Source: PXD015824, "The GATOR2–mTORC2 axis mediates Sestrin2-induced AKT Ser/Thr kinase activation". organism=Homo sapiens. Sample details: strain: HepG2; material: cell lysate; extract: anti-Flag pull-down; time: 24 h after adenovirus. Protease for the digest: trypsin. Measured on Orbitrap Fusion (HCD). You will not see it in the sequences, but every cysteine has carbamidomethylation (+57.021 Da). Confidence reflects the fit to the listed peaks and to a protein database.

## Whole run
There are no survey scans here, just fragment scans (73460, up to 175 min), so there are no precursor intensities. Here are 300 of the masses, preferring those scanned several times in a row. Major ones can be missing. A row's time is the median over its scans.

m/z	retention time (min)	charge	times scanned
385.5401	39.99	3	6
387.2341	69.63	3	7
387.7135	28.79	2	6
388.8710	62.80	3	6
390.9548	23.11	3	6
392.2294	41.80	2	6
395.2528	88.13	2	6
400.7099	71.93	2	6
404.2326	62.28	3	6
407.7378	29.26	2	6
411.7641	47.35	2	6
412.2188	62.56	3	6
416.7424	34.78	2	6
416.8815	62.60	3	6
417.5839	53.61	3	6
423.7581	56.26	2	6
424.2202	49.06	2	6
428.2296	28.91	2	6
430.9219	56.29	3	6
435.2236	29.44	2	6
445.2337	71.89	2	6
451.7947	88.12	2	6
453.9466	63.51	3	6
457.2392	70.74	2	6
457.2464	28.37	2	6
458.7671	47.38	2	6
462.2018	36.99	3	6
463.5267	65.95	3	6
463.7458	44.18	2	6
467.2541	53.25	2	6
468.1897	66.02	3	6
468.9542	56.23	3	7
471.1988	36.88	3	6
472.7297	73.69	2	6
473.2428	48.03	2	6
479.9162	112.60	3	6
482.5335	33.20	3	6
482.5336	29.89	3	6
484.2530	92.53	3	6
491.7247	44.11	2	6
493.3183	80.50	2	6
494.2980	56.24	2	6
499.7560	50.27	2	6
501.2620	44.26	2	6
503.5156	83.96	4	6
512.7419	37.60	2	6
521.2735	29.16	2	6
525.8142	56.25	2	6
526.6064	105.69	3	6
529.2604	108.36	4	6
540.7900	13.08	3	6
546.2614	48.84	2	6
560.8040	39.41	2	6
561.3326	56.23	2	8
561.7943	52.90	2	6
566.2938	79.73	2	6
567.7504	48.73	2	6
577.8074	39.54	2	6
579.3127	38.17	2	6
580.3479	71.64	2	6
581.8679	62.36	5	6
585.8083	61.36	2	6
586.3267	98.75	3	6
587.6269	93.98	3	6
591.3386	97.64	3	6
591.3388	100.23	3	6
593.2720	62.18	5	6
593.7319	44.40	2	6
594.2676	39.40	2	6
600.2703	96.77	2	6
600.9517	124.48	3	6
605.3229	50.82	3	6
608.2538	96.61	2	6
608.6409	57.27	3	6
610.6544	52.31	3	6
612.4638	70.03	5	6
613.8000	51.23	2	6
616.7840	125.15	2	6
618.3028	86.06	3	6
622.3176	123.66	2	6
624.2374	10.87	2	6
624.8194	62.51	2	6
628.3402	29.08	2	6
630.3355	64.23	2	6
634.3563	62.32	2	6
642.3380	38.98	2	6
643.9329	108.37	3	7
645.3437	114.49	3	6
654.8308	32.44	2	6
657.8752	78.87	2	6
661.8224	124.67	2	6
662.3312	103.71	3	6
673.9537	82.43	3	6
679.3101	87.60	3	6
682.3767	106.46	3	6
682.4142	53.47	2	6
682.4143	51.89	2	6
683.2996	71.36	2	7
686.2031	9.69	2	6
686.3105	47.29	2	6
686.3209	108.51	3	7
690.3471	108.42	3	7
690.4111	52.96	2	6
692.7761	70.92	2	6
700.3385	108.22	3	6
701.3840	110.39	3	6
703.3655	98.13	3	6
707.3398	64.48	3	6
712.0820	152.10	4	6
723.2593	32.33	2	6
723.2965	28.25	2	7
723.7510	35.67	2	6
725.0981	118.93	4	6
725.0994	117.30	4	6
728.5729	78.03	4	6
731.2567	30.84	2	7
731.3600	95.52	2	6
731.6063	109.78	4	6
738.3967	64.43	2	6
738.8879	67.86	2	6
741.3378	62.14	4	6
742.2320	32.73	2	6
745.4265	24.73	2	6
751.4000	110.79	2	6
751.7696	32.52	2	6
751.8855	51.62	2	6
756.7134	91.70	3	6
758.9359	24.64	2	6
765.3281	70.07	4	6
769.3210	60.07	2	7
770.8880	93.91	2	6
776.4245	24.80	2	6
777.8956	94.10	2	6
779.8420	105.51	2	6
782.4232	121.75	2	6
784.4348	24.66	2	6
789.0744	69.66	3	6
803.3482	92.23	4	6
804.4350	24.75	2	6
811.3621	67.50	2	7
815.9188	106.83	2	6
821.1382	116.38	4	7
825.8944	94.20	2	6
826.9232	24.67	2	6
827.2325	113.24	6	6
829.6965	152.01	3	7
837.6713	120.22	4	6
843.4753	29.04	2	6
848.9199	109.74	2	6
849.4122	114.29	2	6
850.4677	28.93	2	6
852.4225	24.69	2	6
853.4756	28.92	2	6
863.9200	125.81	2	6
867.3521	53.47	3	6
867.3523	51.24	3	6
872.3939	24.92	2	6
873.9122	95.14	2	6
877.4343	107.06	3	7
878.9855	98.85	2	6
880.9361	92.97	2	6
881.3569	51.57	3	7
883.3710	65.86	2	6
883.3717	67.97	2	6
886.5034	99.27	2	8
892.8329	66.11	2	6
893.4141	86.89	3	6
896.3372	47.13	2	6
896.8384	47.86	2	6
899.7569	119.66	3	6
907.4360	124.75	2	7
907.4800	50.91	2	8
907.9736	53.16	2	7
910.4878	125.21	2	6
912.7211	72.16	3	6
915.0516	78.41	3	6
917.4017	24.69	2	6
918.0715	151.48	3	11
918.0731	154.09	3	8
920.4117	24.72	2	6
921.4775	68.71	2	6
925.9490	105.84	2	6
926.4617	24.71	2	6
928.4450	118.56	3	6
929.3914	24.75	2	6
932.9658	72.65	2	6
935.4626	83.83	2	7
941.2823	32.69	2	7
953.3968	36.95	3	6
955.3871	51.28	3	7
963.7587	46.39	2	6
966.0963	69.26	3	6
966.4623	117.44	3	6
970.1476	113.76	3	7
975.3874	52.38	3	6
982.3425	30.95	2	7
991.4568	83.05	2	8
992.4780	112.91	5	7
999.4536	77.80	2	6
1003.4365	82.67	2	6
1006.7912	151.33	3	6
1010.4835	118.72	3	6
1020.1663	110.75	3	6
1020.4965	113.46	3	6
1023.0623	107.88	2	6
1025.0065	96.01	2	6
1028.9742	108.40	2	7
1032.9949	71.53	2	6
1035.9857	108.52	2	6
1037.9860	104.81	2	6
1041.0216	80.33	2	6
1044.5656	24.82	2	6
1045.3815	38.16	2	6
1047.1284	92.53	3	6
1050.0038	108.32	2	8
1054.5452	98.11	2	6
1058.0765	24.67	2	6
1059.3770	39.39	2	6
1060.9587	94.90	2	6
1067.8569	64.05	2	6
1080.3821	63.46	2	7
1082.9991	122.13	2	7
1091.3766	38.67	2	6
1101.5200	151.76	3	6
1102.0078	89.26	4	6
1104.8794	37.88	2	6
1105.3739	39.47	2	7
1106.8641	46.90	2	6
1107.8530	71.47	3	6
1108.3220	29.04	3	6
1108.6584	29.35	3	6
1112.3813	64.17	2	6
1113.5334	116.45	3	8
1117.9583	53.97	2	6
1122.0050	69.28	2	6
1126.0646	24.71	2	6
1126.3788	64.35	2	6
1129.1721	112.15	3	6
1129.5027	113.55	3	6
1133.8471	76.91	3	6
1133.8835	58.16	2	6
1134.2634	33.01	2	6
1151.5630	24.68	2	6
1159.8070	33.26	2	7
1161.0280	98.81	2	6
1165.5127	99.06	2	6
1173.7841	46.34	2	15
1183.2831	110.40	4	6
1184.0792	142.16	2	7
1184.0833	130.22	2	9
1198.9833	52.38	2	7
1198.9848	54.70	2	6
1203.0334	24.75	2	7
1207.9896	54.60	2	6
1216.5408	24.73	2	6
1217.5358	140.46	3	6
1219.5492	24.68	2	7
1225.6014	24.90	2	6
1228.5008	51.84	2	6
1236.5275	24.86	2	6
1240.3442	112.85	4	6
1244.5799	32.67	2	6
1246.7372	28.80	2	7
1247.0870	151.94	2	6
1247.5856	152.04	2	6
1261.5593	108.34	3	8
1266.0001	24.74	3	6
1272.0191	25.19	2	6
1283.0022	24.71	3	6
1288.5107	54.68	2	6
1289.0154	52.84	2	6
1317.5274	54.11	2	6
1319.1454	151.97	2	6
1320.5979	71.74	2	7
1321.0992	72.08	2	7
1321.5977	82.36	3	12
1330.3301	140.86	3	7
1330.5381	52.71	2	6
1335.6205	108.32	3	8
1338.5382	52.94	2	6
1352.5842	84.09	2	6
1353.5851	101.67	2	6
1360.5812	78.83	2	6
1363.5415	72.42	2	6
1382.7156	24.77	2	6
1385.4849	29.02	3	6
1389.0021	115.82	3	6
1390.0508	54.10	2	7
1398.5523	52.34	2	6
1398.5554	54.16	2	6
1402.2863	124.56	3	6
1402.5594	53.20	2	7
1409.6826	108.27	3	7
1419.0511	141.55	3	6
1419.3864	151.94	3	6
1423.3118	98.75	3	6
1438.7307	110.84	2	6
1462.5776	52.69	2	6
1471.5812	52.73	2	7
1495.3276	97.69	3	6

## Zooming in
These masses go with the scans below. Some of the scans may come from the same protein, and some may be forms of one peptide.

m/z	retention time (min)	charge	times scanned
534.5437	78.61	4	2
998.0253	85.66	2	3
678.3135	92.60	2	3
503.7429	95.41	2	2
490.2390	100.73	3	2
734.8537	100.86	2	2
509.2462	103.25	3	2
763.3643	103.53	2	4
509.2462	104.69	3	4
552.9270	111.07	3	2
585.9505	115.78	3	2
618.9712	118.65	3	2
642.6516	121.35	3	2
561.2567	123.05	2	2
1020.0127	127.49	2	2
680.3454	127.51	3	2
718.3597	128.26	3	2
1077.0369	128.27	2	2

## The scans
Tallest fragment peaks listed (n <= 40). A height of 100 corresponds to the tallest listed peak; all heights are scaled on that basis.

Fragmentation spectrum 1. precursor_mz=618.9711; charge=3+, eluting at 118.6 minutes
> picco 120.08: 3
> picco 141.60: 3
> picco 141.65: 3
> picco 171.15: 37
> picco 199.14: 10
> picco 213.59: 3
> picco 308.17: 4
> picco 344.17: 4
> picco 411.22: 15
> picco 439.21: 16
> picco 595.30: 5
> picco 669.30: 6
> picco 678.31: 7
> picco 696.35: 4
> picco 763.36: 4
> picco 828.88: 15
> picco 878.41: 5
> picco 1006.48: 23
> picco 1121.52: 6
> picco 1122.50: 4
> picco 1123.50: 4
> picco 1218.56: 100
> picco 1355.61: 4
Identified fragments: [(595.30, "y4"), (696.35, "y5"), (1006.48, "y7"), (1121.52, "y8"), (1218.56, "y9"), (1355.61, "y10"), (678.31, "y10++"), (763.36, "y12++"), (828.88, "y13++"), (878.41, "y14++"), (199.14, "b2"), (344.17, "y2-NH3"), (669.30, "y10-H2O++"), (171.15, "a2"), (308.17, "int(GLH)"), (439.21, "int(MGLH)"), (120.08, "Imm-F")]
Proposed peptides:
  VVMGLHPDYFTSFWR | secure, 99%

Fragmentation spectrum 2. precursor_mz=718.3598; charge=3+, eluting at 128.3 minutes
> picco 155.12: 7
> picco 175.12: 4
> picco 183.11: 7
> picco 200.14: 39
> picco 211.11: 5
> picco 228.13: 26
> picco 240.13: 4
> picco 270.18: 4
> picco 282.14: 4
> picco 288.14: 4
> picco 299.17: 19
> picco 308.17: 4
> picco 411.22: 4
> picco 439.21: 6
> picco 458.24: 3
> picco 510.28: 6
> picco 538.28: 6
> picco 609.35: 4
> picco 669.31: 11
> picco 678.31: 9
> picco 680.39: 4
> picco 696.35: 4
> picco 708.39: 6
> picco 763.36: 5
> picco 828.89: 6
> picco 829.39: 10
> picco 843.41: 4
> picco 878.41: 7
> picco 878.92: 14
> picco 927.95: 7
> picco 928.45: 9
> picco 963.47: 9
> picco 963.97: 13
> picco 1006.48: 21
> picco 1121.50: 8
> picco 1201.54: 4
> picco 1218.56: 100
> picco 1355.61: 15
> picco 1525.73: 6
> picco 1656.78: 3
Against scan 1, the neutral mass is about 298.17 Da heavier. Shared peaks include scan 1's y7, y8, y9, y10, y10++, y12++, y13++ and y14++.
Identified fragments: [(175.12, "y1"), (696.35, "y5"), (843.41, "y6"), (1006.48, "y7"), (1121.50, "y8"), (1218.56, "y9"), (1355.61, "y10"), (678.31, "y10++"), (1525.73, "y12"), (763.36, "y12++"), (1656.78, "y13"), (828.89, "y13++"), (878.41, "y14++"), (927.95, "y15++"), (963.47, "y16++"), (228.13, "b2"), (299.17, "b3"), (1201.54, "y9-NH3"), (669.31, "y10-H2O++"), (211.11, "b2-NH3"), (282.14, "b3-NH3"), (200.14, "a2"), (270.18, "int(AVV)"), (288.14, "int(VMG)"), (308.17, "int(GLH)"), (439.21, "int(MGLH)"), (829.39, "y13++ M+1"), (878.92, "y14++ M+1"), (928.45, "y15++ M+1"), (963.97, "y16++ M+1")]
Proposed peptides:
  NLAVVMGLHPDYFTSFWR | secure, 99%

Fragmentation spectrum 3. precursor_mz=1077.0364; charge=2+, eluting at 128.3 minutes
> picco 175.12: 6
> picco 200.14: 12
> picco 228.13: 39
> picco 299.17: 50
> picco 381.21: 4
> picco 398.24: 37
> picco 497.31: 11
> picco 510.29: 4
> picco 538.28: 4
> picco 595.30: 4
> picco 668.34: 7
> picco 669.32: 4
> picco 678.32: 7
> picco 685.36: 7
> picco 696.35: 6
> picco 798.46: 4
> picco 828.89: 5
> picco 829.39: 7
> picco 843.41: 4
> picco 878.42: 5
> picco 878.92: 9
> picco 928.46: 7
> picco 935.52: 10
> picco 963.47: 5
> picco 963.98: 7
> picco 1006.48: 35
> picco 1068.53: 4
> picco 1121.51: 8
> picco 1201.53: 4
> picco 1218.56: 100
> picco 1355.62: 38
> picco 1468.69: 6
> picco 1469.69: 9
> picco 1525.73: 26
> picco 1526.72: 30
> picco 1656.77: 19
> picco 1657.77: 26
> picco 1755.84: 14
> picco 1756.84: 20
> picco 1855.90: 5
Same neutral mass as scan 2, at another charge and at about the same time. Recurring here: scan 2's y9, y10, y10++, y12, y13, y13++, y14++ and y16++.
Identified fragments: [(175.12, "y1"), (595.30, "y4"), (696.35, "y5"), (843.41, "y6"), (1006.48, "y7"), (1121.51, "y8"), (1218.56, "y9"), (1355.62, "y10"), (678.32, "y10++"), (1468.69, "y11"), (1525.73, "y12"), (1656.77, "y13"), (828.89, "y13++"), (1755.84, "y14"), (878.42, "y14++"), (963.47, "y16++"), (228.13, "b2"), (299.17, "b3"), (398.24, "b4"), (497.31, "b5"), (685.36, "b7"), (798.46, "b8"), (935.52, "b9"), (1201.53, "y9-NH3"), (381.21, "b4-NH3"), (668.34, "b7-NH3"), (200.14, "a2"), (1068.53, "precursor-NH3++"), (829.39, "y13++ M+1"), (878.92, "y14++ M+1"), (963.98, "y16++ M+1"), (1469.69, "y11 M+1"), (1657.77, "y13 M+1"), (1756.84, "y14 M+1")]
Proposed peptides:
  NLAVVMGLHPDYFTSFWR | secure, 99%

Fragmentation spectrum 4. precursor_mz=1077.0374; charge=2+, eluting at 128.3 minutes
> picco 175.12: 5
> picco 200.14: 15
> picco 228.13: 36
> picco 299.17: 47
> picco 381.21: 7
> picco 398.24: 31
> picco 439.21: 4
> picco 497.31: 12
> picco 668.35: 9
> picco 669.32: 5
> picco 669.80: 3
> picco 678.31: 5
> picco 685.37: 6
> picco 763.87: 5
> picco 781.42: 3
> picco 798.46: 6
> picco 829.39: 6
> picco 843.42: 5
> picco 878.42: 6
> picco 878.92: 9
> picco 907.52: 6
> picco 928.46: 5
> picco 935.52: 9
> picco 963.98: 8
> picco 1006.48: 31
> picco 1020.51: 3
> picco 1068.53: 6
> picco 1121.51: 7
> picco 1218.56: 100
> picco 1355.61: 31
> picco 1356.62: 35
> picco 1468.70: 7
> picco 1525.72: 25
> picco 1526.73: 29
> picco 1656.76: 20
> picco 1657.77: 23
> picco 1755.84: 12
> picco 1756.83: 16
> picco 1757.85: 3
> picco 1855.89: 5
The same precursor as scan 3 and at about the same time. The peaks in common include that scan's y9, y10, y10++, y11, y12, y13, y14 and y14++.
Identified fragments: [(175.12, "y1"), (843.42, "y6"), (1006.48, "y7"), (1121.51, "y8"), (1218.56, "y9"), (1355.61, "y10"), (678.31, "y10++"), (1468.70, "y11"), (1525.72, "y12"), (1656.76, "y13"), (1755.84, "y14"), (878.42, "y14++"), (228.13, "b2"), (299.17, "b3"), (398.24, "b4"), (497.31, "b5"), (685.37, "b7"), (798.46, "b8"), (935.52, "b9"), (669.32, "y10-H2O++"), (669.80, "y10-NH3++"), (381.21, "b4-NH3"), (668.35, "b7-NH3"), (781.42, "b8-NH3"), (200.14, "a2"), (907.52, "a9"), (1068.53, "precursor-NH3++"), (439.21, "int(MGLH)"), (878.92, "y14++ M+1"), (1356.62, "y10 M+1"), (1526.73, "y12 M+1"), (1657.77, "y13 M+1")]
Proposed peptides:
  NLAVVMGLHPDYFTSFWR | secure, 99%

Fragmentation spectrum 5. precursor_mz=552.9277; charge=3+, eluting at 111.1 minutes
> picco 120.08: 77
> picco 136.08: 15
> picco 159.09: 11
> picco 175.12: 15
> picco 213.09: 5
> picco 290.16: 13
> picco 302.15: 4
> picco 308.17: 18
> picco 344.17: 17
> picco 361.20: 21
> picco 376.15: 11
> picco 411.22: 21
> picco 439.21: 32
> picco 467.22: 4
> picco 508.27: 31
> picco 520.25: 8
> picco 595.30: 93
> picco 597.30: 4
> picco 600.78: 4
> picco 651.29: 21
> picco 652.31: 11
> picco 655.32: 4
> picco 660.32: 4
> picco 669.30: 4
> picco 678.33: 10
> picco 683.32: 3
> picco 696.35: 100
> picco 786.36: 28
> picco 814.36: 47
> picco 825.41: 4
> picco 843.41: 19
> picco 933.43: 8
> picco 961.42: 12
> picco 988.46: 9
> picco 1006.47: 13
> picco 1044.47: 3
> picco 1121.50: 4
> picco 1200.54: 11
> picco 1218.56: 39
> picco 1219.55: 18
Against scan 1, this peptide measures about 198.13 Da lighter. The peaks in common include that scan's y4, y5, y7, y8 and y9.
Identified fragments: [(175.12, "y1"), (361.20, "y2"), (508.27, "y3"), (595.30, "y4"), (696.35, "y5"), (843.41, "y6"), (1006.47, "y7"), (1121.50, "y8"), (1218.56, "y9"), (439.21, "b4"), (651.29, "b6"), (814.36, "b7"), (961.42, "b8"), (344.17, "y2-NH3"), (678.33, "y5-H2O"), (825.41, "y6-H2O"), (988.46, "y7-H2O"), (1200.54, "y9-H2O"), (600.78, "y9-H2O++"), (669.30, "y10-H2O++"), (1044.47, "b9-H2O"), (411.22, "a4"), (786.36, "a7"), (933.43, "a8"), (213.09, "int(PD)"), (308.17, "int(GLH)"), (376.15, "int(PDY)"), (120.08, "Imm-F"), (136.08, "Imm-Y"), (159.09, "Imm-W")]
Proposed peptides:
  MGLHPDYFTSFWR | secure, 99%

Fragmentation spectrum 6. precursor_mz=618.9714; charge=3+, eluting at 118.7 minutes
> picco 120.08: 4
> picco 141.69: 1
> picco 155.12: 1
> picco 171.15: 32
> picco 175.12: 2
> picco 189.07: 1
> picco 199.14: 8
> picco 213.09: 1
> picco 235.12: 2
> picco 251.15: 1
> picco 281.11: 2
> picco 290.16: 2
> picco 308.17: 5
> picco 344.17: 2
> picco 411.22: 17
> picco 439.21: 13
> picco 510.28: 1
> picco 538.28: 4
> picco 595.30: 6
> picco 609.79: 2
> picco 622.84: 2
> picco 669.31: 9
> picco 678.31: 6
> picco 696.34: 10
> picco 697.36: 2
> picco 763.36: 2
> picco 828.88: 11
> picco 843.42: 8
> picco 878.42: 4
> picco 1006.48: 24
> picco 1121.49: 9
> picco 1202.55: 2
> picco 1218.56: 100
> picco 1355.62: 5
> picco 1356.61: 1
The same precursor as scan 1 and at about the same time. Shared peaks include scan 1's y5, y7, y9, y10, y10++, y12++, y13++ and y14++.
Identified fragments: [(175.12, "y1"), (595.30, "y4"), (696.34, "y5"), (843.42, "y6"), (1006.48, "y7"), (1121.49, "y8"), (1218.56, "y9"), (609.79, "y9++"), (1355.62, "y10"), (678.31, "y10++"), (763.36, "y12++"), (828.88, "y13++"), (878.42, "y14++"), (199.14, "b2"), (344.17, "y2-NH3"), (669.31, "y10-H2O++"), (171.15, "a2"), (189.07, "int(MG)"), (213.09, "int(PD)"), (235.12, "int(HP)"), (251.15, "int(LH)"), (308.17, "int(GLH)"), (439.21, "int(MGLH)"), (120.08, "Imm-F")]
Proposed peptides:
  VVMGLHPDYFTSFWR | secure, 99%

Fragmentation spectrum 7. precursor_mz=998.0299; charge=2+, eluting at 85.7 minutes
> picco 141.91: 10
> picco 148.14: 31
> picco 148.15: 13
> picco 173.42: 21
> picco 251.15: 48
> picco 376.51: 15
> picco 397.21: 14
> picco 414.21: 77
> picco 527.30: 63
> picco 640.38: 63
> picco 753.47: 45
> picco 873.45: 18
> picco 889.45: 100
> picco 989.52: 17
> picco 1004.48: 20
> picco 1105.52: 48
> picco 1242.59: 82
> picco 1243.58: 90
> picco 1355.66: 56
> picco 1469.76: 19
Identified fragments: [(889.45, "y8"), (1004.48, "y9"), (1105.52, "y10"), (1242.59, "y11"), (1355.66, "y12"), (251.15, "b2"), (414.21, "b3"), (527.30, "b4"), (640.38, "b5"), (753.47, "b6"), (989.52, "precursor-NH3++"), (1243.58, "y11 M+1")]
Proposed peptides:
  LHYLLLHTDGPLASSW(ox)R | uncertain, 55%
  LHYLLLHTDGP(ox)LASSWR | outside chance, 20%

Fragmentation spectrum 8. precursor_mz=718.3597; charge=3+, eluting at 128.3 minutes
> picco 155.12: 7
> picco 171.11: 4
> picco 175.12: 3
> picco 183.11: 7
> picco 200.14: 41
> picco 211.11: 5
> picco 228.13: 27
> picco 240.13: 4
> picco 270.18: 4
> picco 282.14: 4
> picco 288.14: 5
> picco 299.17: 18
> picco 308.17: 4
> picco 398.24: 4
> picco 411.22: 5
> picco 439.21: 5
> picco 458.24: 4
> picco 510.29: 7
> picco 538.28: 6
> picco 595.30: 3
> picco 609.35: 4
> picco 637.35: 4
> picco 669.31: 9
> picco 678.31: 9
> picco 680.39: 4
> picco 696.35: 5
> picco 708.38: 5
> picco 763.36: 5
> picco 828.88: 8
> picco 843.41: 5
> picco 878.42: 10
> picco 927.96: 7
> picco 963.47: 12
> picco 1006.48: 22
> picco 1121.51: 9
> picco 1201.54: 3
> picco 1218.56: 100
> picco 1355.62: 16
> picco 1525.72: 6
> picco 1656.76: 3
The same precursor as scan 2 and at about the same time. The peaks in common include that scan's y10++, y12, y12++, y13, y13++, y14++, y15++ and y16++.
Identified fragments: [(175.12, "y1"), (595.30, "y4"), (696.35, "y5"), (843.41, "y6"), (1006.48, "y7"), (1121.51, "y8"), (1218.56, "y9"), (1355.62, "y10"), (678.31, "y10++"), (1525.72, "y12"), (763.36, "y12++"), (1656.76, "y13"), (828.88, "y13++"), (878.42, "y14++"), (927.96, "y15++"), (963.47, "y16++"), (228.13, "b2"), (299.17, "b3"), (398.24, "b4"), (1201.54, "y9-NH3"), (669.31, "y10-H2O++"), (211.11, "b2-NH3"), (282.14, "b3-NH3"), (200.14, "a2"), (171.11, "int(AV)"), (270.18, "int(AVV)"), (288.14, "int(VMG)"), (308.17, "int(GLH)"), (439.21, "int(MGLH)")]
Proposed peptides:
  NLAVVMGLHPDYFTSFWR | secure, 99%

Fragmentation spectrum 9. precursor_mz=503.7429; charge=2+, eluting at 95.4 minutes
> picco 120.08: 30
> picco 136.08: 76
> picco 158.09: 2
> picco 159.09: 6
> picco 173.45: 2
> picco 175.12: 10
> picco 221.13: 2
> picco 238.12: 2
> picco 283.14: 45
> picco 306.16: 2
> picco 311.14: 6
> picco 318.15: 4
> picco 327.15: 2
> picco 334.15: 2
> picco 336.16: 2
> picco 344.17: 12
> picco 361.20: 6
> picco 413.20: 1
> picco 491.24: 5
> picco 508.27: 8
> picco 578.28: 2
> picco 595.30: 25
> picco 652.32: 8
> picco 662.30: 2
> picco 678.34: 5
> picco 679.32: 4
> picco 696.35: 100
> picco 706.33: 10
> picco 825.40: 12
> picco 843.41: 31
Against scan 5, this peptide measures about 650.29 Da lighter. Recurring here: scan 5's y1, y2, y3, y4, y5 and y6.
Identified fragments: [(175.12, "y1"), (361.20, "y2"), (508.27, "y3"), (595.30, "y4"), (696.35, "y5"), (843.41, "y6"), (311.14, "b2"), (158.09, "y1-NH3"), (344.17, "y2-NH3"), (491.24, "y3-NH3"), (578.28, "y4-NH3"), (678.34, "y5-H2O"), (679.32, "y5-NH3"), (825.40, "y6-H2O"), (413.20, "y6-H2O++"), (283.14, "a2"), (306.16, "int(FW-CO)"), (318.15, "int(FTS-H2O)"), (334.15, "int(FW)"), (336.16, "int(FTS)"), (120.08, "Imm-F"), (136.08, "Imm-Y"), (159.09, "Imm-W")]
Proposed peptides:
  YFTSFWR | secure, 99%

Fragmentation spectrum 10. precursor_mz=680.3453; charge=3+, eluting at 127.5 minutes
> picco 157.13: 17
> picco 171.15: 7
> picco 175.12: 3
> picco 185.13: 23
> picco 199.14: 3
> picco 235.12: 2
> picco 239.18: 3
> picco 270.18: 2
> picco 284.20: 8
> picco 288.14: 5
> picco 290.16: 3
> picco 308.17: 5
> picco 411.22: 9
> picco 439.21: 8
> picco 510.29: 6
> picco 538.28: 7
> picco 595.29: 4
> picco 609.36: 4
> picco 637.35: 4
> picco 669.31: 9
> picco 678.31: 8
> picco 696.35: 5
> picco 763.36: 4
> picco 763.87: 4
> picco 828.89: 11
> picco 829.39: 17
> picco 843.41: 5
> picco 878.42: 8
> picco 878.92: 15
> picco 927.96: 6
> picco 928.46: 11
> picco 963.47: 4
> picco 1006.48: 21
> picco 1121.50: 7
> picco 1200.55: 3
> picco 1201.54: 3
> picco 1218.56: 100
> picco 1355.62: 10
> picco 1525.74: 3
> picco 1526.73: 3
Relative to scan 8, this peptide measures about 114.04 Da lighter. Recurring here: scan 8's y10, y10++, y12, y12++, y13++, y14++, y15++ and y16++. Moved by the same mass: scan 8's b3 to 185.13 (b2 here), b4 to 284.20 (b3 here).
Identified fragments: [(175.12, "y1"), (696.35, "y5"), (843.41, "y6"), (1006.48, "y7"), (1121.50, "y8"), (1218.56, "y9"), (1355.62, "y10"), (678.31, "y10++"), (1525.74, "y12"), (763.36, "y12++"), (828.89, "y13++"), (878.42, "y14++"), (927.96, "y15++"), (963.47, "y16++"), (185.13, "b2"), (284.20, "b3"), (1200.55, "y9-H2O"), (1201.54, "y9-NH3"), (669.31, "y10-H2O++"), (157.13, "a2"), (171.15, "int(VV-CO)"), (199.14, "int(VV)"), (235.12, "int(HP)"), (270.18, "int(AVV)"), (288.14, "int(VMG)"), (308.17, "int(GLH)"), (439.21, "int(MGLH)"), (763.87, "y12++ M+1"), (829.39, "y13++ M+1"), (878.92, "y14++ M+1"), (928.46, "y15++ M+1")]
Proposed peptides:
  LAVVMGLHPDYFTSFWR | secure, 99%

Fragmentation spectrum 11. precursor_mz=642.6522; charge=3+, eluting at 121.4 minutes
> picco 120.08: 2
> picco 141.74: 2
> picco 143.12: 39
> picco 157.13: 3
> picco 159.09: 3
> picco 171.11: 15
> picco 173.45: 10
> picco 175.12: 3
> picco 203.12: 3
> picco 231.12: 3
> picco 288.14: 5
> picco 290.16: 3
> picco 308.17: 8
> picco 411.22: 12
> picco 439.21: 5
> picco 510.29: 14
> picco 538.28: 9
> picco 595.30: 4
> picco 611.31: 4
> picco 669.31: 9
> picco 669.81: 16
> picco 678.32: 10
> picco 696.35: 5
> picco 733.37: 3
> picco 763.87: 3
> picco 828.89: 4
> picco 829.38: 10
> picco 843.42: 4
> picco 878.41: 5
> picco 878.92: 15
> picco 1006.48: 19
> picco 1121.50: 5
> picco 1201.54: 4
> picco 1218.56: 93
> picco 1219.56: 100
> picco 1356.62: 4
Against scan 6, the neutral mass is about 71.04 Da heavier. The peaks in common include that scan's y5, y6, y7, y8, y9, y10++, y13++ and y14++.
Identified fragments: [(175.12, "y1"), (595.30, "y4"), (696.35, "y5"), (843.42, "y6"), (1006.48, "y7"), (1121.50, "y8"), (1218.56, "y9"), (678.32, "y10++"), (828.89, "y13++"), (878.41, "y14++"), (171.11, "b2"), (1201.54, "y9-NH3"), (669.31, "y10-H2O++"), (669.81, "y10-NH3++"), (143.12, "a2"), (203.12, "int(VM-CO)"), (231.12, "int(VM)"), (288.14, "int(VMG)"), (308.17, "int(GLH)"), (439.21, "int(MGLH)"), (120.08, "Imm-F"), (159.09, "Imm-W"), (1219.56, "y9 M+1")]
Proposed peptides:
  AVVMGLHPDYFTSFWR | secure, 99%

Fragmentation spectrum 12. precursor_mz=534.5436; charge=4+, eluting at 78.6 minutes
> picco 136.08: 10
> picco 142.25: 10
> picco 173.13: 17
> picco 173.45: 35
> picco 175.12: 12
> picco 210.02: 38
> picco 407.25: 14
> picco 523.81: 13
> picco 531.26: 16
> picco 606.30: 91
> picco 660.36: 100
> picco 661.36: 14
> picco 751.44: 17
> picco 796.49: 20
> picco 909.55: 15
Identified fragments: [(175.12, "y1"), (606.30, "y5"), (407.25, "b3"), (796.49, "b6"), (909.55, "b7"), (523.81, "b8++"), (660.36, "b11++"), (136.08, "Imm-Y")]
Proposed peptides:
  RLHYLLLHTDGPLASSWR | probable, 90%

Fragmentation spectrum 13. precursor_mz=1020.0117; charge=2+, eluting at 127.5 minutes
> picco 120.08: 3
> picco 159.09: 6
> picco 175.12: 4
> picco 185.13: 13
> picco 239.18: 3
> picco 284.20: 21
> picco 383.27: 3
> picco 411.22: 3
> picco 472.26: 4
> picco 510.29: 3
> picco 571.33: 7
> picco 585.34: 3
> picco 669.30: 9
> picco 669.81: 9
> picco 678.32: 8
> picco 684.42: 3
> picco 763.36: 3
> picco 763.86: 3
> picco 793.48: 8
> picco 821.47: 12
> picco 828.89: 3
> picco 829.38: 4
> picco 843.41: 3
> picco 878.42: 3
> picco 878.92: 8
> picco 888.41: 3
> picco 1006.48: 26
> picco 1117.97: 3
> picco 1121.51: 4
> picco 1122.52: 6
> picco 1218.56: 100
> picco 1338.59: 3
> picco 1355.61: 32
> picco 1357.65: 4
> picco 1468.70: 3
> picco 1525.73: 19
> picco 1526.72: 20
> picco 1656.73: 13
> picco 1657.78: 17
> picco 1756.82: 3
The same neutral mass as scan 10, in a different charge state and at about the same time. Shared peaks include scan 10's y8, y9, y10, y10++, y12, y12++, y13++ and y14++.
Identified fragments: [(175.12, "y1"), (843.41, "y6"), (1006.48, "y7"), (1121.51, "y8"), (1218.56, "y9"), (1355.61, "y10"), (678.32, "y10++"), (1468.70, "y11"), (1525.73, "y12"), (763.36, "y12++"), (1656.73, "y13"), (828.89, "y13++"), (878.42, "y14++"), (185.13, "b2"), (284.20, "b3"), (383.27, "b4"), (571.33, "b6"), (684.42, "b7"), (821.47, "b8"), (1338.59, "y10-NH3"), (669.30, "y10-H2O++"), (669.81, "y10-NH3++"), (793.48, "a8"), (120.08, "Imm-F"), (159.09, "Imm-W"), (763.86, "y12++ M+1"), (829.38, "y13++ M+1")]
Proposed peptides:
  LAVVMGLHPDYFTSFWR | secure, 99%

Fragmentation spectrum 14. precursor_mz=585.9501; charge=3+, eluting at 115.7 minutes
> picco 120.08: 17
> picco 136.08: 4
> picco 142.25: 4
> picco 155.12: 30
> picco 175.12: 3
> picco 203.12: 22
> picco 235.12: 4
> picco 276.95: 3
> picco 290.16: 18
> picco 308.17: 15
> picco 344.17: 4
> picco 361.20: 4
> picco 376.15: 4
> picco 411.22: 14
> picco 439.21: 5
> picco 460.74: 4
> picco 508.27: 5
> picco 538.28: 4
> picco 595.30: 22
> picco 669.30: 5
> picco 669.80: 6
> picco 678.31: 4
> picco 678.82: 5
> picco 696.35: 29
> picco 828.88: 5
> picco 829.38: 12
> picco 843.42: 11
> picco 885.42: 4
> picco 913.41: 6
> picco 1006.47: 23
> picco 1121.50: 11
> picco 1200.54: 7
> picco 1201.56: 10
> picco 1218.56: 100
Relative to scan 1, this peptide measures about 99.06 Da lighter. Shared peaks include that scan's y4, y5, y7, y8, y9, y10++ and y13++.
Identified fragments: [(175.12, "y1"), (361.20, "y2"), (508.27, "y3"), (595.30, "y4"), (696.35, "y5"), (843.42, "y6"), (1006.47, "y7"), (1121.50, "y8"), (1218.56, "y9"), (678.31, "y10++"), (828.88, "y13++"), (538.28, "b5"), (913.41, "b8"), (344.17, "y2-NH3"), (1200.54, "y9-H2O"), (669.30, "y10-H2O++"), (669.80, "y10-NH3++"), (203.12, "a2"), (885.42, "a8"), (235.12, "int(HP)"), (308.17, "int(GLH)"), (376.15, "int(PDY)"), (439.21, "int(MGLH)"), (120.08, "Imm-F"), (136.08, "Imm-Y"), (678.82, "y10++ M+1")]
Proposed peptides:
  VMGLHPDYFTSFWR | secure, 99%

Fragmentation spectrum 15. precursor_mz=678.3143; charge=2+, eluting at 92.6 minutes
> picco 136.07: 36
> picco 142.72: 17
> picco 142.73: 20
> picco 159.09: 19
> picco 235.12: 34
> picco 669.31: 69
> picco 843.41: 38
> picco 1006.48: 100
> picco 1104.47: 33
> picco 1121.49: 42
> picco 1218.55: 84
Against scan 5, this peptide measures about 301.15 Da lighter. The peaks in common include that scan's y6, y7, y8 and y9.
Identified fragments: [(843.41, "y6"), (1006.48, "y7"), (1121.49, "y8"), (1218.55, "y9"), (235.12, "b2"), (1104.47, "y8-NH3"), (669.31, "precursor-H2O++"), (136.07, "Imm-Y"), (159.09, "Imm-W")]
Proposed peptides:
  HPDYFTSFWR | probable, 90%

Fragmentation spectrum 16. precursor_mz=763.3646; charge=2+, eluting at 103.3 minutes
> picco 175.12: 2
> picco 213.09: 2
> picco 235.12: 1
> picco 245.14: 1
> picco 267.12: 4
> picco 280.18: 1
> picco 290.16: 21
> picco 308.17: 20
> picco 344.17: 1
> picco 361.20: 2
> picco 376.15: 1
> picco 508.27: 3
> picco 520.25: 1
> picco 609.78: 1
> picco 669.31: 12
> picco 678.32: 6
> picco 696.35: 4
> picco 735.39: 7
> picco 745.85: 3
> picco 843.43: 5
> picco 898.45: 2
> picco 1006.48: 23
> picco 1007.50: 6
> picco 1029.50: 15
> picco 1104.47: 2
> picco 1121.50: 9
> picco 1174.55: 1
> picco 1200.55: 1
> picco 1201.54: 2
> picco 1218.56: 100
Compared with scan 5, this peptide measures about 131.05 Da lighter. Shared peaks include that scan's y1, y2, y3, y5, y7, y8 and y9. Shifted by that mass: scan 5's b4 to 308.17 (b3 here), b6 to 520.25 (b5 here).
Identified fragments: [(175.12, "y1"), (361.20, "y2"), (508.27, "y3"), (696.35, "y5"), (1006.48, "y7"), (1121.50, "y8"), (1218.56, "y9"), (609.78, "y9++"), (678.32, "y10++"), (308.17, "b3"), (520.25, "b5"), (344.17, "y2-NH3"), (1104.47, "y8-NH3"), (1200.55, "y9-H2O"), (1201.54, "y9-NH3"), (669.31, "y10-H2O++"), (290.16, "b3-H2O"), (280.18, "a3"), (213.09, "int(PD)"), (235.12, "int(HP)"), (376.15, "int(PDY)")]
Proposed peptides:
  GLHPDYFTSFWR | secure, 99%

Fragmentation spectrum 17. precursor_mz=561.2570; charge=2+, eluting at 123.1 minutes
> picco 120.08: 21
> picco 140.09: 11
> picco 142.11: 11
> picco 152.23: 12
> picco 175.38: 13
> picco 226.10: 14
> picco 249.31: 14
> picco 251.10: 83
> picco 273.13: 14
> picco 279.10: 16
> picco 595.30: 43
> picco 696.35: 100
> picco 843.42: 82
Compared with scan 9, this peptide measures about 115.03 Da heavier. Shared peaks include that scan's y4, y5 and y6.
Identified fragments: [(595.30, "y4"), (696.35, "y5"), (843.42, "y6"), (279.10, "b2"), (251.10, "a2"), (120.08, "Imm-F")]
Proposed peptides:
  DYFTSFWR | favoured, 80%

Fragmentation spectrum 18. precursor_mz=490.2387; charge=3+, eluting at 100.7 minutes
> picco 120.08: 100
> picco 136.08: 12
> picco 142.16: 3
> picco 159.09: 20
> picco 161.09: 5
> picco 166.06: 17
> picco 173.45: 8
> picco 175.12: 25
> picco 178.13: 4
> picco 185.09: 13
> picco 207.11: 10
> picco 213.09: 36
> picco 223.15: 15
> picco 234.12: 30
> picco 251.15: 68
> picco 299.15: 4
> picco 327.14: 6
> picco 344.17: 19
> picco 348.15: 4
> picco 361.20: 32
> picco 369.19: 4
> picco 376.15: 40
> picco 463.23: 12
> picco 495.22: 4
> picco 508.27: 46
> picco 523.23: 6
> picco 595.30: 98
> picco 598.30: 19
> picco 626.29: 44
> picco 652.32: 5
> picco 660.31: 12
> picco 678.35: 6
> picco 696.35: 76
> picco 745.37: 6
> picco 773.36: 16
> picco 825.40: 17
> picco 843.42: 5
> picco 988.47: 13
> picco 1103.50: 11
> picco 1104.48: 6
Relative to scan 16, this peptide measures about 57.02 Da lighter. The peaks in common include scan 16's y1, y2, y3 and y5. Shifted by that mass: scan 16's b3 to 251.15 (b2 here), b5 to 463.23 (b4 here).
Identified fragments: [(175.12, "y1"), (361.20, "y2"), (508.27, "y3"), (595.30, "y4"), (696.35, "y5"), (843.42, "y6"), (251.15, "b2"), (463.23, "b4"), (626.29, "b5"), (773.36, "b6"), (344.17, "y2-NH3"), (825.40, "y6-H2O"), (988.47, "y7-H2O"), (1103.50, "y8-H2O"), (1104.48, "y8-NH3"), (223.15, "a2"), (598.30, "a5"), (745.37, "a6"), (185.09, "int(PD-CO)"), (213.09, "int(PD)"), (376.15, "int(PDY)"), (120.08, "Imm-F"), (136.08, "Imm-Y"), (159.09, "Imm-W")]
Proposed peptides:
  LHPDYFTSFWR | secure, 99%

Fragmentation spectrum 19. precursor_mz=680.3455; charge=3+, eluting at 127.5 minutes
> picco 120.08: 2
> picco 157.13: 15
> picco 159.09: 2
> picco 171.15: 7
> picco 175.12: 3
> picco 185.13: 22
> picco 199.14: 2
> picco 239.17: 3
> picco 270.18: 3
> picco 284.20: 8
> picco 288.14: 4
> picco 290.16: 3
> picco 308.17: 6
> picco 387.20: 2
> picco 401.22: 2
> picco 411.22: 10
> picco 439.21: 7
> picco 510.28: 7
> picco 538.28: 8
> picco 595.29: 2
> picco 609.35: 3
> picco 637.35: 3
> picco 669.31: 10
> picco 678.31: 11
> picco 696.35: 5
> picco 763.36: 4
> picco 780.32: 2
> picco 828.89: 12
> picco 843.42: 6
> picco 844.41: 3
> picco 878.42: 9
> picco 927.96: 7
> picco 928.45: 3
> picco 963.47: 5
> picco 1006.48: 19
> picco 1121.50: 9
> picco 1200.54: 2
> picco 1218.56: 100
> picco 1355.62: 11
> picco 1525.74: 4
The same precursor as scan 10 and at about the same time. The peaks in common include scan 10's y10, y10++, y12, y12++, y13++, y14++, y15++ and y16++.
Identified fragments: [(175.12, "y1"), (595.29, "y4"), (696.35, "y5"), (843.42, "y6"), (1006.48, "y7"), (1121.50, "y8"), (1218.56, "y9"), (1355.62, "y10"), (678.31, "y10++"), (1525.74, "y12"), (763.36, "y12++"), (828.89, "y13++"), (878.42, "y14++"), (927.96, "y15++"), (963.47, "y16++"), (185.13, "b2"), (284.20, "b3"), (1200.54, "y9-H2O"), (669.31, "y10-H2O++"), (157.13, "a2"), (171.15, "int(VV-CO)"), (199.14, "int(VV)"), (270.18, "int(AVV)"), (288.14, "int(VMG)"), (308.17, "int(GLH)"), (387.20, "int(VVMG)"), (401.22, "int(AVVM)"), (439.21, "int(MGLH)"), (120.08, "Imm-F"), (159.09, "Imm-W")]
Proposed peptides:
  LAVVMGLHPDYFTSFWR | secure, 99%

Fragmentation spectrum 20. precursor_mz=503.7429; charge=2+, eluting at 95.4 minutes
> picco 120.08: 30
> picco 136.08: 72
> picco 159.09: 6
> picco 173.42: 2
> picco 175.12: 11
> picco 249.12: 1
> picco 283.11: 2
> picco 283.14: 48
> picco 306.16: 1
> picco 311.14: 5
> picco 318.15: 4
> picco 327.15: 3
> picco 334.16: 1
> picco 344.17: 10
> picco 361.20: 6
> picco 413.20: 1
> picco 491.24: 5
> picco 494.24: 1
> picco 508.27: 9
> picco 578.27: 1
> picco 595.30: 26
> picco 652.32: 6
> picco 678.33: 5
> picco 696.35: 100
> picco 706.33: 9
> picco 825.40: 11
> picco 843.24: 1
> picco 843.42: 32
Same precursor as scan 9 and at about the same time. Shared peaks include that scan's b2, y1, y2, y3, y4, y5 and y6.
Identified fragments: [(175.12, "y1"), (361.20, "y2"), (508.27, "y3"), (595.30, "y4"), (696.35, "y5"), (843.42, "y6"), (311.14, "b2"), (344.17, "y2-NH3"), (491.24, "y3-NH3"), (578.27, "y4-NH3"), (678.33, "y5-H2O"), (825.40, "y6-H2O"), (413.20, "y6-H2O++"), (283.14, "a2"), (249.12, "int(FT)"), (306.16, "int(FW-CO)"), (334.16, "int(FW)"), (120.08, "Imm-F"), (136.08, "Imm-Y"), (159.09, "Imm-W")]
Proposed peptides:
  YFTSFWR | secure, 99%

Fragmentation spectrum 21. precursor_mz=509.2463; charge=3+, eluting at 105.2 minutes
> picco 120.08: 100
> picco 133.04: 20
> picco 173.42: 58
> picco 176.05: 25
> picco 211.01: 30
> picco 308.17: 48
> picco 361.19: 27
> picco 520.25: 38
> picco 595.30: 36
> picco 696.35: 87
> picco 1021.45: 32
Same neutral mass as scan 16, in a different charge state, but 2 min later. Shared peaks include scan 16's b3, b5, y2 and y5.
Identified fragments: [(361.19, "y2"), (595.30, "y4"), (696.35, "y5"), (308.17, "b3"), (520.25, "b5"), (120.08, "Imm-F")]
Proposed peptides:
  GLHPDYFTSFWR | probable, 90%

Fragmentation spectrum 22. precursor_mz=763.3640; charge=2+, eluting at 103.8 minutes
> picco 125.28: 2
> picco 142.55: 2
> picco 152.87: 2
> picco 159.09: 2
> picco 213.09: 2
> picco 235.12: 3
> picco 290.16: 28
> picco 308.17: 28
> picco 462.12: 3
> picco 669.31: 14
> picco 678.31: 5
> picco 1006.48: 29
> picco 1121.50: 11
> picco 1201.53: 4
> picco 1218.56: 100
Same precursor as scan 16. The peaks in common include scan 16's b3, y7, y8, y9 and y10++.
Identified fragments: [(1006.48, "y7"), (1121.50, "y8"), (1218.56, "y9"), (678.31, "y10++"), (308.17, "b3"), (1201.53, "y9-NH3"), (669.31, "y10-H2O++"), (290.16, "b3-H2O"), (213.09, "int(PD)"), (235.12, "int(HP)"), (159.09, "Imm-W")]
Proposed peptides:
  GLHPDYFTSFWR | probable, 90%

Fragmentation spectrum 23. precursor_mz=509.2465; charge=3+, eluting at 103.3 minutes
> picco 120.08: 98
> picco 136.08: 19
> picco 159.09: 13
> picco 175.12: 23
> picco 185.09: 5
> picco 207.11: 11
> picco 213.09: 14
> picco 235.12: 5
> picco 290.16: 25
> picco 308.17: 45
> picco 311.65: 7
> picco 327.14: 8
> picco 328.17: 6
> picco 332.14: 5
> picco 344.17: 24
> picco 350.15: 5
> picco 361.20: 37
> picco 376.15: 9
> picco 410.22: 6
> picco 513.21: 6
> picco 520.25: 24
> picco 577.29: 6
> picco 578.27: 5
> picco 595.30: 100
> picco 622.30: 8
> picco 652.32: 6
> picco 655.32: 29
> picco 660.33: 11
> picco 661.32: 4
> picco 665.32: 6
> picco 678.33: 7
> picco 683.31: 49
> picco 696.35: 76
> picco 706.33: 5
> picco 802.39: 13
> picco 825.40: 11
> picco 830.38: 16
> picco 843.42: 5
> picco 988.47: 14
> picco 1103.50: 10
The same precursor as scan 21, but 2 min earlier. Recurring here: that scan's b3, b5, y2, y4 and y5.
Identified fragments: [(175.12, "y1"), (361.20, "y2"), (595.30, "y4"), (696.35, "y5"), (843.42, "y6"), (308.17, "b3"), (520.25, "b5"), (683.31, "b6"), (830.38, "b7"), (344.17, "y2-NH3"), (577.29, "y4-H2O"), (578.27, "y4-NH3"), (678.33, "y5-H2O"), (825.40, "y6-H2O"), (988.47, "y7-H2O"), (1103.50, "y8-H2O"), (290.16, "b3-H2O"), (655.32, "a6"), (802.39, "a7"), (185.09, "int(PD-CO)"), (213.09, "int(PD)"), (235.12, "int(HP)"), (350.15, "int(HPD)"), (376.15, "int(PDY)"), (513.21, "int(HPDY)"), (120.08, "Imm-F"), (136.08, "Imm-Y"), (159.09, "Imm-W")]
Proposed peptides:
  GLHPDYFTSFWR | secure, 99%

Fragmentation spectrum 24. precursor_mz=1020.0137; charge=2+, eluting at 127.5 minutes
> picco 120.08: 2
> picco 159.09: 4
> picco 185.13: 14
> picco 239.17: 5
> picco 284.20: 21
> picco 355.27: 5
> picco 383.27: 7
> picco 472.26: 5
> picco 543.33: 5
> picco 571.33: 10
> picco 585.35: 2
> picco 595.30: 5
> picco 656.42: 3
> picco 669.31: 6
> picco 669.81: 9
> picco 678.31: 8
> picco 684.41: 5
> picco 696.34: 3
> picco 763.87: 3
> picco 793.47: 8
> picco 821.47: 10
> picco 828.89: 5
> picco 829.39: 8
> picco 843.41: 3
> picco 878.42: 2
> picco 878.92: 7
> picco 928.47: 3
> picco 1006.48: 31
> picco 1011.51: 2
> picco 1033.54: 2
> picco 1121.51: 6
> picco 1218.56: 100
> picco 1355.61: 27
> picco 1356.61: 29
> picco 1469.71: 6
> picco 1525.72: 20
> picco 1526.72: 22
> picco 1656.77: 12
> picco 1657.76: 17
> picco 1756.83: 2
Same neutral mass as scan 10, at another charge and at about the same time. Recurring here: that scan's y7, y8, y9, y10, y10++, y12, y13++ and y14++.
Identified fragments: [(595.30, "y4"), (696.34, "y5"), (843.41, "y6"), (1006.48, "y7"), (1121.51, "y8"), (1218.56, "y9"), (1355.61, "y10"), (678.31, "y10++"), (1525.72, "y12"), (1656.77, "y13"), (828.89, "y13++"), (878.42, "y14++"), (185.13, "b2"), (284.20, "b3"), (383.27, "b4"), (571.33, "b6"), (684.41, "b7"), (821.47, "b8"), (1033.54, "b10"), (669.31, "y10-H2O++"), (669.81, "y10-NH3++"), (355.27, "a4"), (543.33, "a6"), (656.42, "a7"), (793.47, "a8"), (1011.51, "precursor-NH3++"), (120.08, "Imm-F"), (159.09, "Imm-W"), (829.39, "y13++ M+1"), (1356.61, "y10 M+1"), (1526.72, "y12 M+1"), (1657.76, "y13 M+1")]
Proposed peptides:
  LAVVMGLHPDYFTSFWR | secure, 99%

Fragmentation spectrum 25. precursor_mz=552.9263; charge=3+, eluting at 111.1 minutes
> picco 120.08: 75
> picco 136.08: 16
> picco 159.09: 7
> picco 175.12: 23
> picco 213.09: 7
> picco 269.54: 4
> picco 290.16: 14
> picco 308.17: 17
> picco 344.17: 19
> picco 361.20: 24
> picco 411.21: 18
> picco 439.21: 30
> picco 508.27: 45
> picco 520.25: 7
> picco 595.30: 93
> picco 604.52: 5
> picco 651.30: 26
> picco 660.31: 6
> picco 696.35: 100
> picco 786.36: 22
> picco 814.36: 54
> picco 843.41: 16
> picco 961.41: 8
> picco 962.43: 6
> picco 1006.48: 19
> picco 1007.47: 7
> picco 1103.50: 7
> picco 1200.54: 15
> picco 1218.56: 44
The same precursor as scan 5 and at about the same time. The peaks in common include that scan's y1, y2, y3, y4, y5, y6, y7 and y9.
Identified fragments: [(175.12, "y1"), (361.20, "y2"), (508.27, "y3"), (595.30, "y4"), (696.35, "y5"), (843.41, "y6"), (1006.48, "y7"), (1218.56, "y9"), (439.21, "b4"), (651.30, "b6"), (814.36, "b7"), (961.41, "b8"), (344.17, "y2-NH3"), (1103.50, "y8-H2O"), (1200.54, "y9-H2O"), (411.21, "a4"), (786.36, "a7"), (213.09, "int(PD)"), (308.17, "int(GLH)"), (120.08, "Imm-F"), (136.08, "Imm-Y"), (159.09, "Imm-W")]
Proposed peptides:
  MGLHPDYFTSFWR | secure, 99%

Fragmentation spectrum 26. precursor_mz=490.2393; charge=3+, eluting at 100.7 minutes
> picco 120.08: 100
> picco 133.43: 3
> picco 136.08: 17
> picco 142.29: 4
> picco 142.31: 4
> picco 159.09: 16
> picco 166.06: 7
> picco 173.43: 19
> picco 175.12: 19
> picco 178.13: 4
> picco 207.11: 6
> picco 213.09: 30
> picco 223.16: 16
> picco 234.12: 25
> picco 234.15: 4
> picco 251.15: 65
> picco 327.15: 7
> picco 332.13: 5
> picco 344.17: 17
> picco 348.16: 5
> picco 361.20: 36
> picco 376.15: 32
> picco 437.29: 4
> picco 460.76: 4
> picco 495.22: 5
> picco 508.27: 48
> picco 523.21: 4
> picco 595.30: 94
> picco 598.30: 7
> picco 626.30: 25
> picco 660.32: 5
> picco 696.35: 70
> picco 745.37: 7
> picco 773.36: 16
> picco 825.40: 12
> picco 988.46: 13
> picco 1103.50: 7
Same precursor as scan 18 and at about the same time. The peaks in common include scan 18's b2, b5, b6, y1, y2, y3, y4 and y5.
Identified fragments: [(175.12, "y1"), (361.20, "y2"), (508.27, "y3"), (595.30, "y4"), (696.35, "y5"), (251.15, "b2"), (626.30, "b5"), (773.36, "b6"), (344.17, "y2-NH3"), (825.40, "y6-H2O"), (988.46, "y7-H2O"), (1103.50, "y8-H2O"), (223.16, "a2"), (598.30, "a5"), (745.37, "a6"), (213.09, "int(PD)"), (376.15, "int(PDY)"), (120.08, "Imm-F"), (136.08, "Imm-Y"), (159.09, "Imm-W")]
Proposed peptides:
  LHPDYFTSFWR | secure, 99%

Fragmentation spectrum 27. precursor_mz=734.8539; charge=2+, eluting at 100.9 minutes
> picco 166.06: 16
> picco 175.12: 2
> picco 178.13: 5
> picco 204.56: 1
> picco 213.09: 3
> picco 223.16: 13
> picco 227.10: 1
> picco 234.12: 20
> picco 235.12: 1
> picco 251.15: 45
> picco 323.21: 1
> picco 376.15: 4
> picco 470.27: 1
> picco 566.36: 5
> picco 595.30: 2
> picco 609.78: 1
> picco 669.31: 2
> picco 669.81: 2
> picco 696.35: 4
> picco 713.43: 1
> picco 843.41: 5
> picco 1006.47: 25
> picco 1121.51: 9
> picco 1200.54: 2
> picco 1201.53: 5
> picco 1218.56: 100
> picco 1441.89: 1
The same neutral mass as scan 18, in a different charge state and at about the same time. Recurring here: scan 18's b2, y1, y4, y5 and y6.
Identified fragments: [(175.12, "y1"), (595.30, "y4"), (696.35, "y5"), (843.41, "y6"), (1006.47, "y7"), (1121.51, "y8"), (1218.56, "y9"), (609.78, "y9++"), (251.15, "b2"), (1200.54, "y9-H2O"), (1201.53, "y9-NH3"), (669.31, "y10-H2O++"), (223.16, "a2"), (213.09, "int(PD)"), (376.15, "int(PDY)"), (669.81, "y10-H2O++ M+1")]
Proposed peptides:
  LHPDYFTSFWR | secure, 99%

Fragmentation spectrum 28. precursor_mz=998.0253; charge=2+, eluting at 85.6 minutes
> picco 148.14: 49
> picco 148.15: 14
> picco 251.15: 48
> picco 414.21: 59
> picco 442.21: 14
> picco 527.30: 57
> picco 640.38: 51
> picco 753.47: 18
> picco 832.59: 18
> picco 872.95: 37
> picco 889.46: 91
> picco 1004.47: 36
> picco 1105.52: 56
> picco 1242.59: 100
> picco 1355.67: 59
Identified fragments: [(889.46, "y8"), (1004.47, "y9"), (1105.52, "y10"), (1242.59, "y11"), (1355.67, "y12"), (872.95, "y15++"), (251.15, "b2"), (414.21, "b3"), (527.30, "b4"), (640.38, "b5"), (753.47, "b6")]
Proposed peptides:
  LHYLLLHTDGPLASSW(ox)R | uncertain, 55%
  LHYLLLHTDGP(ox)LASSWR | outside chance, 15%

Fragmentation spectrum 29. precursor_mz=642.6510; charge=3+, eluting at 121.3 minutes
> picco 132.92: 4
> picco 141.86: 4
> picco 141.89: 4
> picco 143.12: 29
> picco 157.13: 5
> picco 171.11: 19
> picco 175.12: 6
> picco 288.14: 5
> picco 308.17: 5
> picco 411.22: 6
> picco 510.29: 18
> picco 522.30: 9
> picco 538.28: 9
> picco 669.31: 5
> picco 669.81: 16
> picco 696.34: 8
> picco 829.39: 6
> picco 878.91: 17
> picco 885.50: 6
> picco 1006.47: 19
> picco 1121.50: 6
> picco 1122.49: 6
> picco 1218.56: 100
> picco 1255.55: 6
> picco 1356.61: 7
The same precursor as scan 11 and at about the same time. The peaks in common include scan 11's b2, y1, y5, y7, y8 and y9.
Identified fragments: [(175.12, "y1"), (696.34, "y5"), (1006.47, "y7"), (1121.50, "y8"), (1218.56, "y9"), (171.11, "b2"), (669.31, "y10-H2O++"), (669.81, "y10-NH3++"), (143.12, "a2"), (308.17, "int(GLH)")]
Proposed peptides:
  AVVMGLHPDYFTSFWR | probable, 90%

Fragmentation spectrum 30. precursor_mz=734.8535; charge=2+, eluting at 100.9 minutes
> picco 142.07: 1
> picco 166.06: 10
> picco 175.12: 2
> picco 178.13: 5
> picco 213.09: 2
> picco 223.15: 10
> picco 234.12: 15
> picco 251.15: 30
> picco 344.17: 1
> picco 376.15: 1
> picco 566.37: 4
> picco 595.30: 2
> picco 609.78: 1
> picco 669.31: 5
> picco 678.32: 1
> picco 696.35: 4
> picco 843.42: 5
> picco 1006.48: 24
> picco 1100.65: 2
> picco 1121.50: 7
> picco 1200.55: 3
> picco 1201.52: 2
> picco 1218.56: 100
Same precursor as scan 27 and at about the same time. The peaks in common include scan 27's y1, y4, y5, y6, y7, y8, y9 and y9++.
Identified fragments: [(175.12, "y1"), (595.30, "y4"), (696.35, "y5"), (843.42, "y6"), (1006.48, "y7"), (1121.50, "y8"), (1218.56, "y9"), (609.78, "y9++"), (678.32, "y10++"), (251.15, "b2"), (344.17, "y2-NH3"), (1200.55, "y9-H2O"), (1201.52, "y9-NH3"), (669.31, "y10-H2O++"), (223.15, "a2"), (213.09, "int(PD)"), (376.15, "int(PDY)")]
Proposed peptides:
  LHPDYFTSFWR | secure, 99%

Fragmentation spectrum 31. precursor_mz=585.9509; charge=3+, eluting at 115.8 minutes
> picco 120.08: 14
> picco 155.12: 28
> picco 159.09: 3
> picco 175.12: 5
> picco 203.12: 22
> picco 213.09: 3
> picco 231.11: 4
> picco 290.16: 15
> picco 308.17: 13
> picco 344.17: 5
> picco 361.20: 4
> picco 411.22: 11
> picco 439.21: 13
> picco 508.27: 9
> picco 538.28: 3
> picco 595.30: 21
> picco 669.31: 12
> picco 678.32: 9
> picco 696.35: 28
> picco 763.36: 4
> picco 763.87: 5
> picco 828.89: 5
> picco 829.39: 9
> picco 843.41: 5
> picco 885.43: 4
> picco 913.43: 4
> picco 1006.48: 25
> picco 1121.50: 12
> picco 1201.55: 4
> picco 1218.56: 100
The same precursor as scan 14 and at about the same time. The peaks in common include scan 14's y4, y5, y6, y7, y8, y9, y10++ and y13++.
Identified fragments: [(175.12, "y1"), (361.20, "y2"), (508.27, "y3"), (595.30, "y4"), (696.35, "y5"), (843.41, "y6"), (1006.48, "y7"), (1121.50, "y8"), (1218.56, "y9"), (678.32, "y10++"), (763.36, "y12++"), (828.89, "y13++"), (231.11, "b2"), (538.28, "b5"), (913.43, "b8"), (344.17, "y2-NH3"), (1201.55, "y9-NH3"), (669.31, "y10-H2O++"), (203.12, "a2"), (885.43, "a8"), (213.09, "int(PD)"), (308.17, "int(GLH)"), (439.21, "int(MGLH)"), (120.08, "Imm-F"), (159.09, "Imm-W"), (763.87, "y12++ M+1"), (829.39, "y13++ M+1")]
Proposed peptides:
  VMGLHPDYFTSFWR | secure, 99%

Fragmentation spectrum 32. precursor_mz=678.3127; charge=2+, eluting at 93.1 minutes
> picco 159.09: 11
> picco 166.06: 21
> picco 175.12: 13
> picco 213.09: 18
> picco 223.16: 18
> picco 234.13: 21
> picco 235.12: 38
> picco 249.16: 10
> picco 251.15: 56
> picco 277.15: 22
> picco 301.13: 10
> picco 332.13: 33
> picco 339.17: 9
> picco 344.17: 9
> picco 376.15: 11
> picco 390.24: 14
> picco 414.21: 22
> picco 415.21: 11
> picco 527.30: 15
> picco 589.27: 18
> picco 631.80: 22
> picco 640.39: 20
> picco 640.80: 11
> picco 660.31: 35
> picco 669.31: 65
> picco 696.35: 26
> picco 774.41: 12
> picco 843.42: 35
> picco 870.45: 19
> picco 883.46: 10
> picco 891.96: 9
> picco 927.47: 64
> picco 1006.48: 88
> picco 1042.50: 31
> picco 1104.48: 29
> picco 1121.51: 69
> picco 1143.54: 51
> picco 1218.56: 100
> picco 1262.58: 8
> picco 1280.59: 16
The same precursor as scan 15. Shared peaks include that scan's b2, y6, y7, y8 and y9.
Identified fragments: [(175.12, "y1"), (696.35, "y5"), (843.42, "y6"), (1006.48, "y7"), (1121.51, "y8"), (1218.56, "y9"), (235.12, "b2"), (344.17, "y2-NH3"), (1104.48, "y8-NH3"), (332.13, "b3-H2O"), (669.31, "precursor-H2O++"), (213.09, "int(PD)"), (376.15, "int(PDY)"), (159.09, "Imm-W")]
Proposed peptides:
  HPDYFTSFWR | secure, 99%

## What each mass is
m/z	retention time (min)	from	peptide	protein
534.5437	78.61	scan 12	RLHYLLLHTDGPLASSWR	SESN2
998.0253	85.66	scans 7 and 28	LHYLLLHTDGPLASSW(ox)R (uncertain)	SESN2, if the peptide is right
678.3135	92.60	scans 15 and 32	HPDYFTSFWR	SESN2
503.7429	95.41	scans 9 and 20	YFTSFWR	SESN2
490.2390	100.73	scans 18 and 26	LHPDYFTSFWR	SESN2
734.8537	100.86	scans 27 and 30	LHPDYFTSFWR	SESN2
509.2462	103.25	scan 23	GLHPDYFTSFWR	SESN2
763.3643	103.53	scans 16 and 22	GLHPDYFTSFWR	SESN2
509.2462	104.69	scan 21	GLHPDYFTSFWR	SESN2
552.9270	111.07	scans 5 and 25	MGLHPDYFTSFWR	SESN2
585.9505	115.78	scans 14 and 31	VMGLHPDYFTSFWR	SESN2
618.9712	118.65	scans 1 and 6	VVMGLHPDYFTSFWR	SESN2
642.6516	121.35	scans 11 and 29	AVVMGLHPDYFTSFWR	SESN2
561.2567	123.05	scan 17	DYFTSFWR (uncertain)	SESN2, if the peptide is right
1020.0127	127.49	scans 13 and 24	LAVVMGLHPDYFTSFWR	SESN2
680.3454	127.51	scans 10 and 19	LAVVMGLHPDYFTSFWR	SESN2
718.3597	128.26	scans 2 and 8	NLAVVMGLHPDYFTSFWR	SESN2
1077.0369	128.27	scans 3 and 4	NLAVVMGLHPDYFTSFWR	SESN2

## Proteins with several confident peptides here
- Scans 1, 2, 3, 4, 5, 6, 8, 9, 10, 11, 12, 13, 14, 15, 16, 18, 19, 20, 21, 22, 23, 24, 25, 26, 27, 29, 30, 31 and 32: 11 peptides of Sestrin-2 (SESN2, P58004). These scans cover residues 78-112 of its 480 residues. Scans 7, 17 and 28 may belong here too.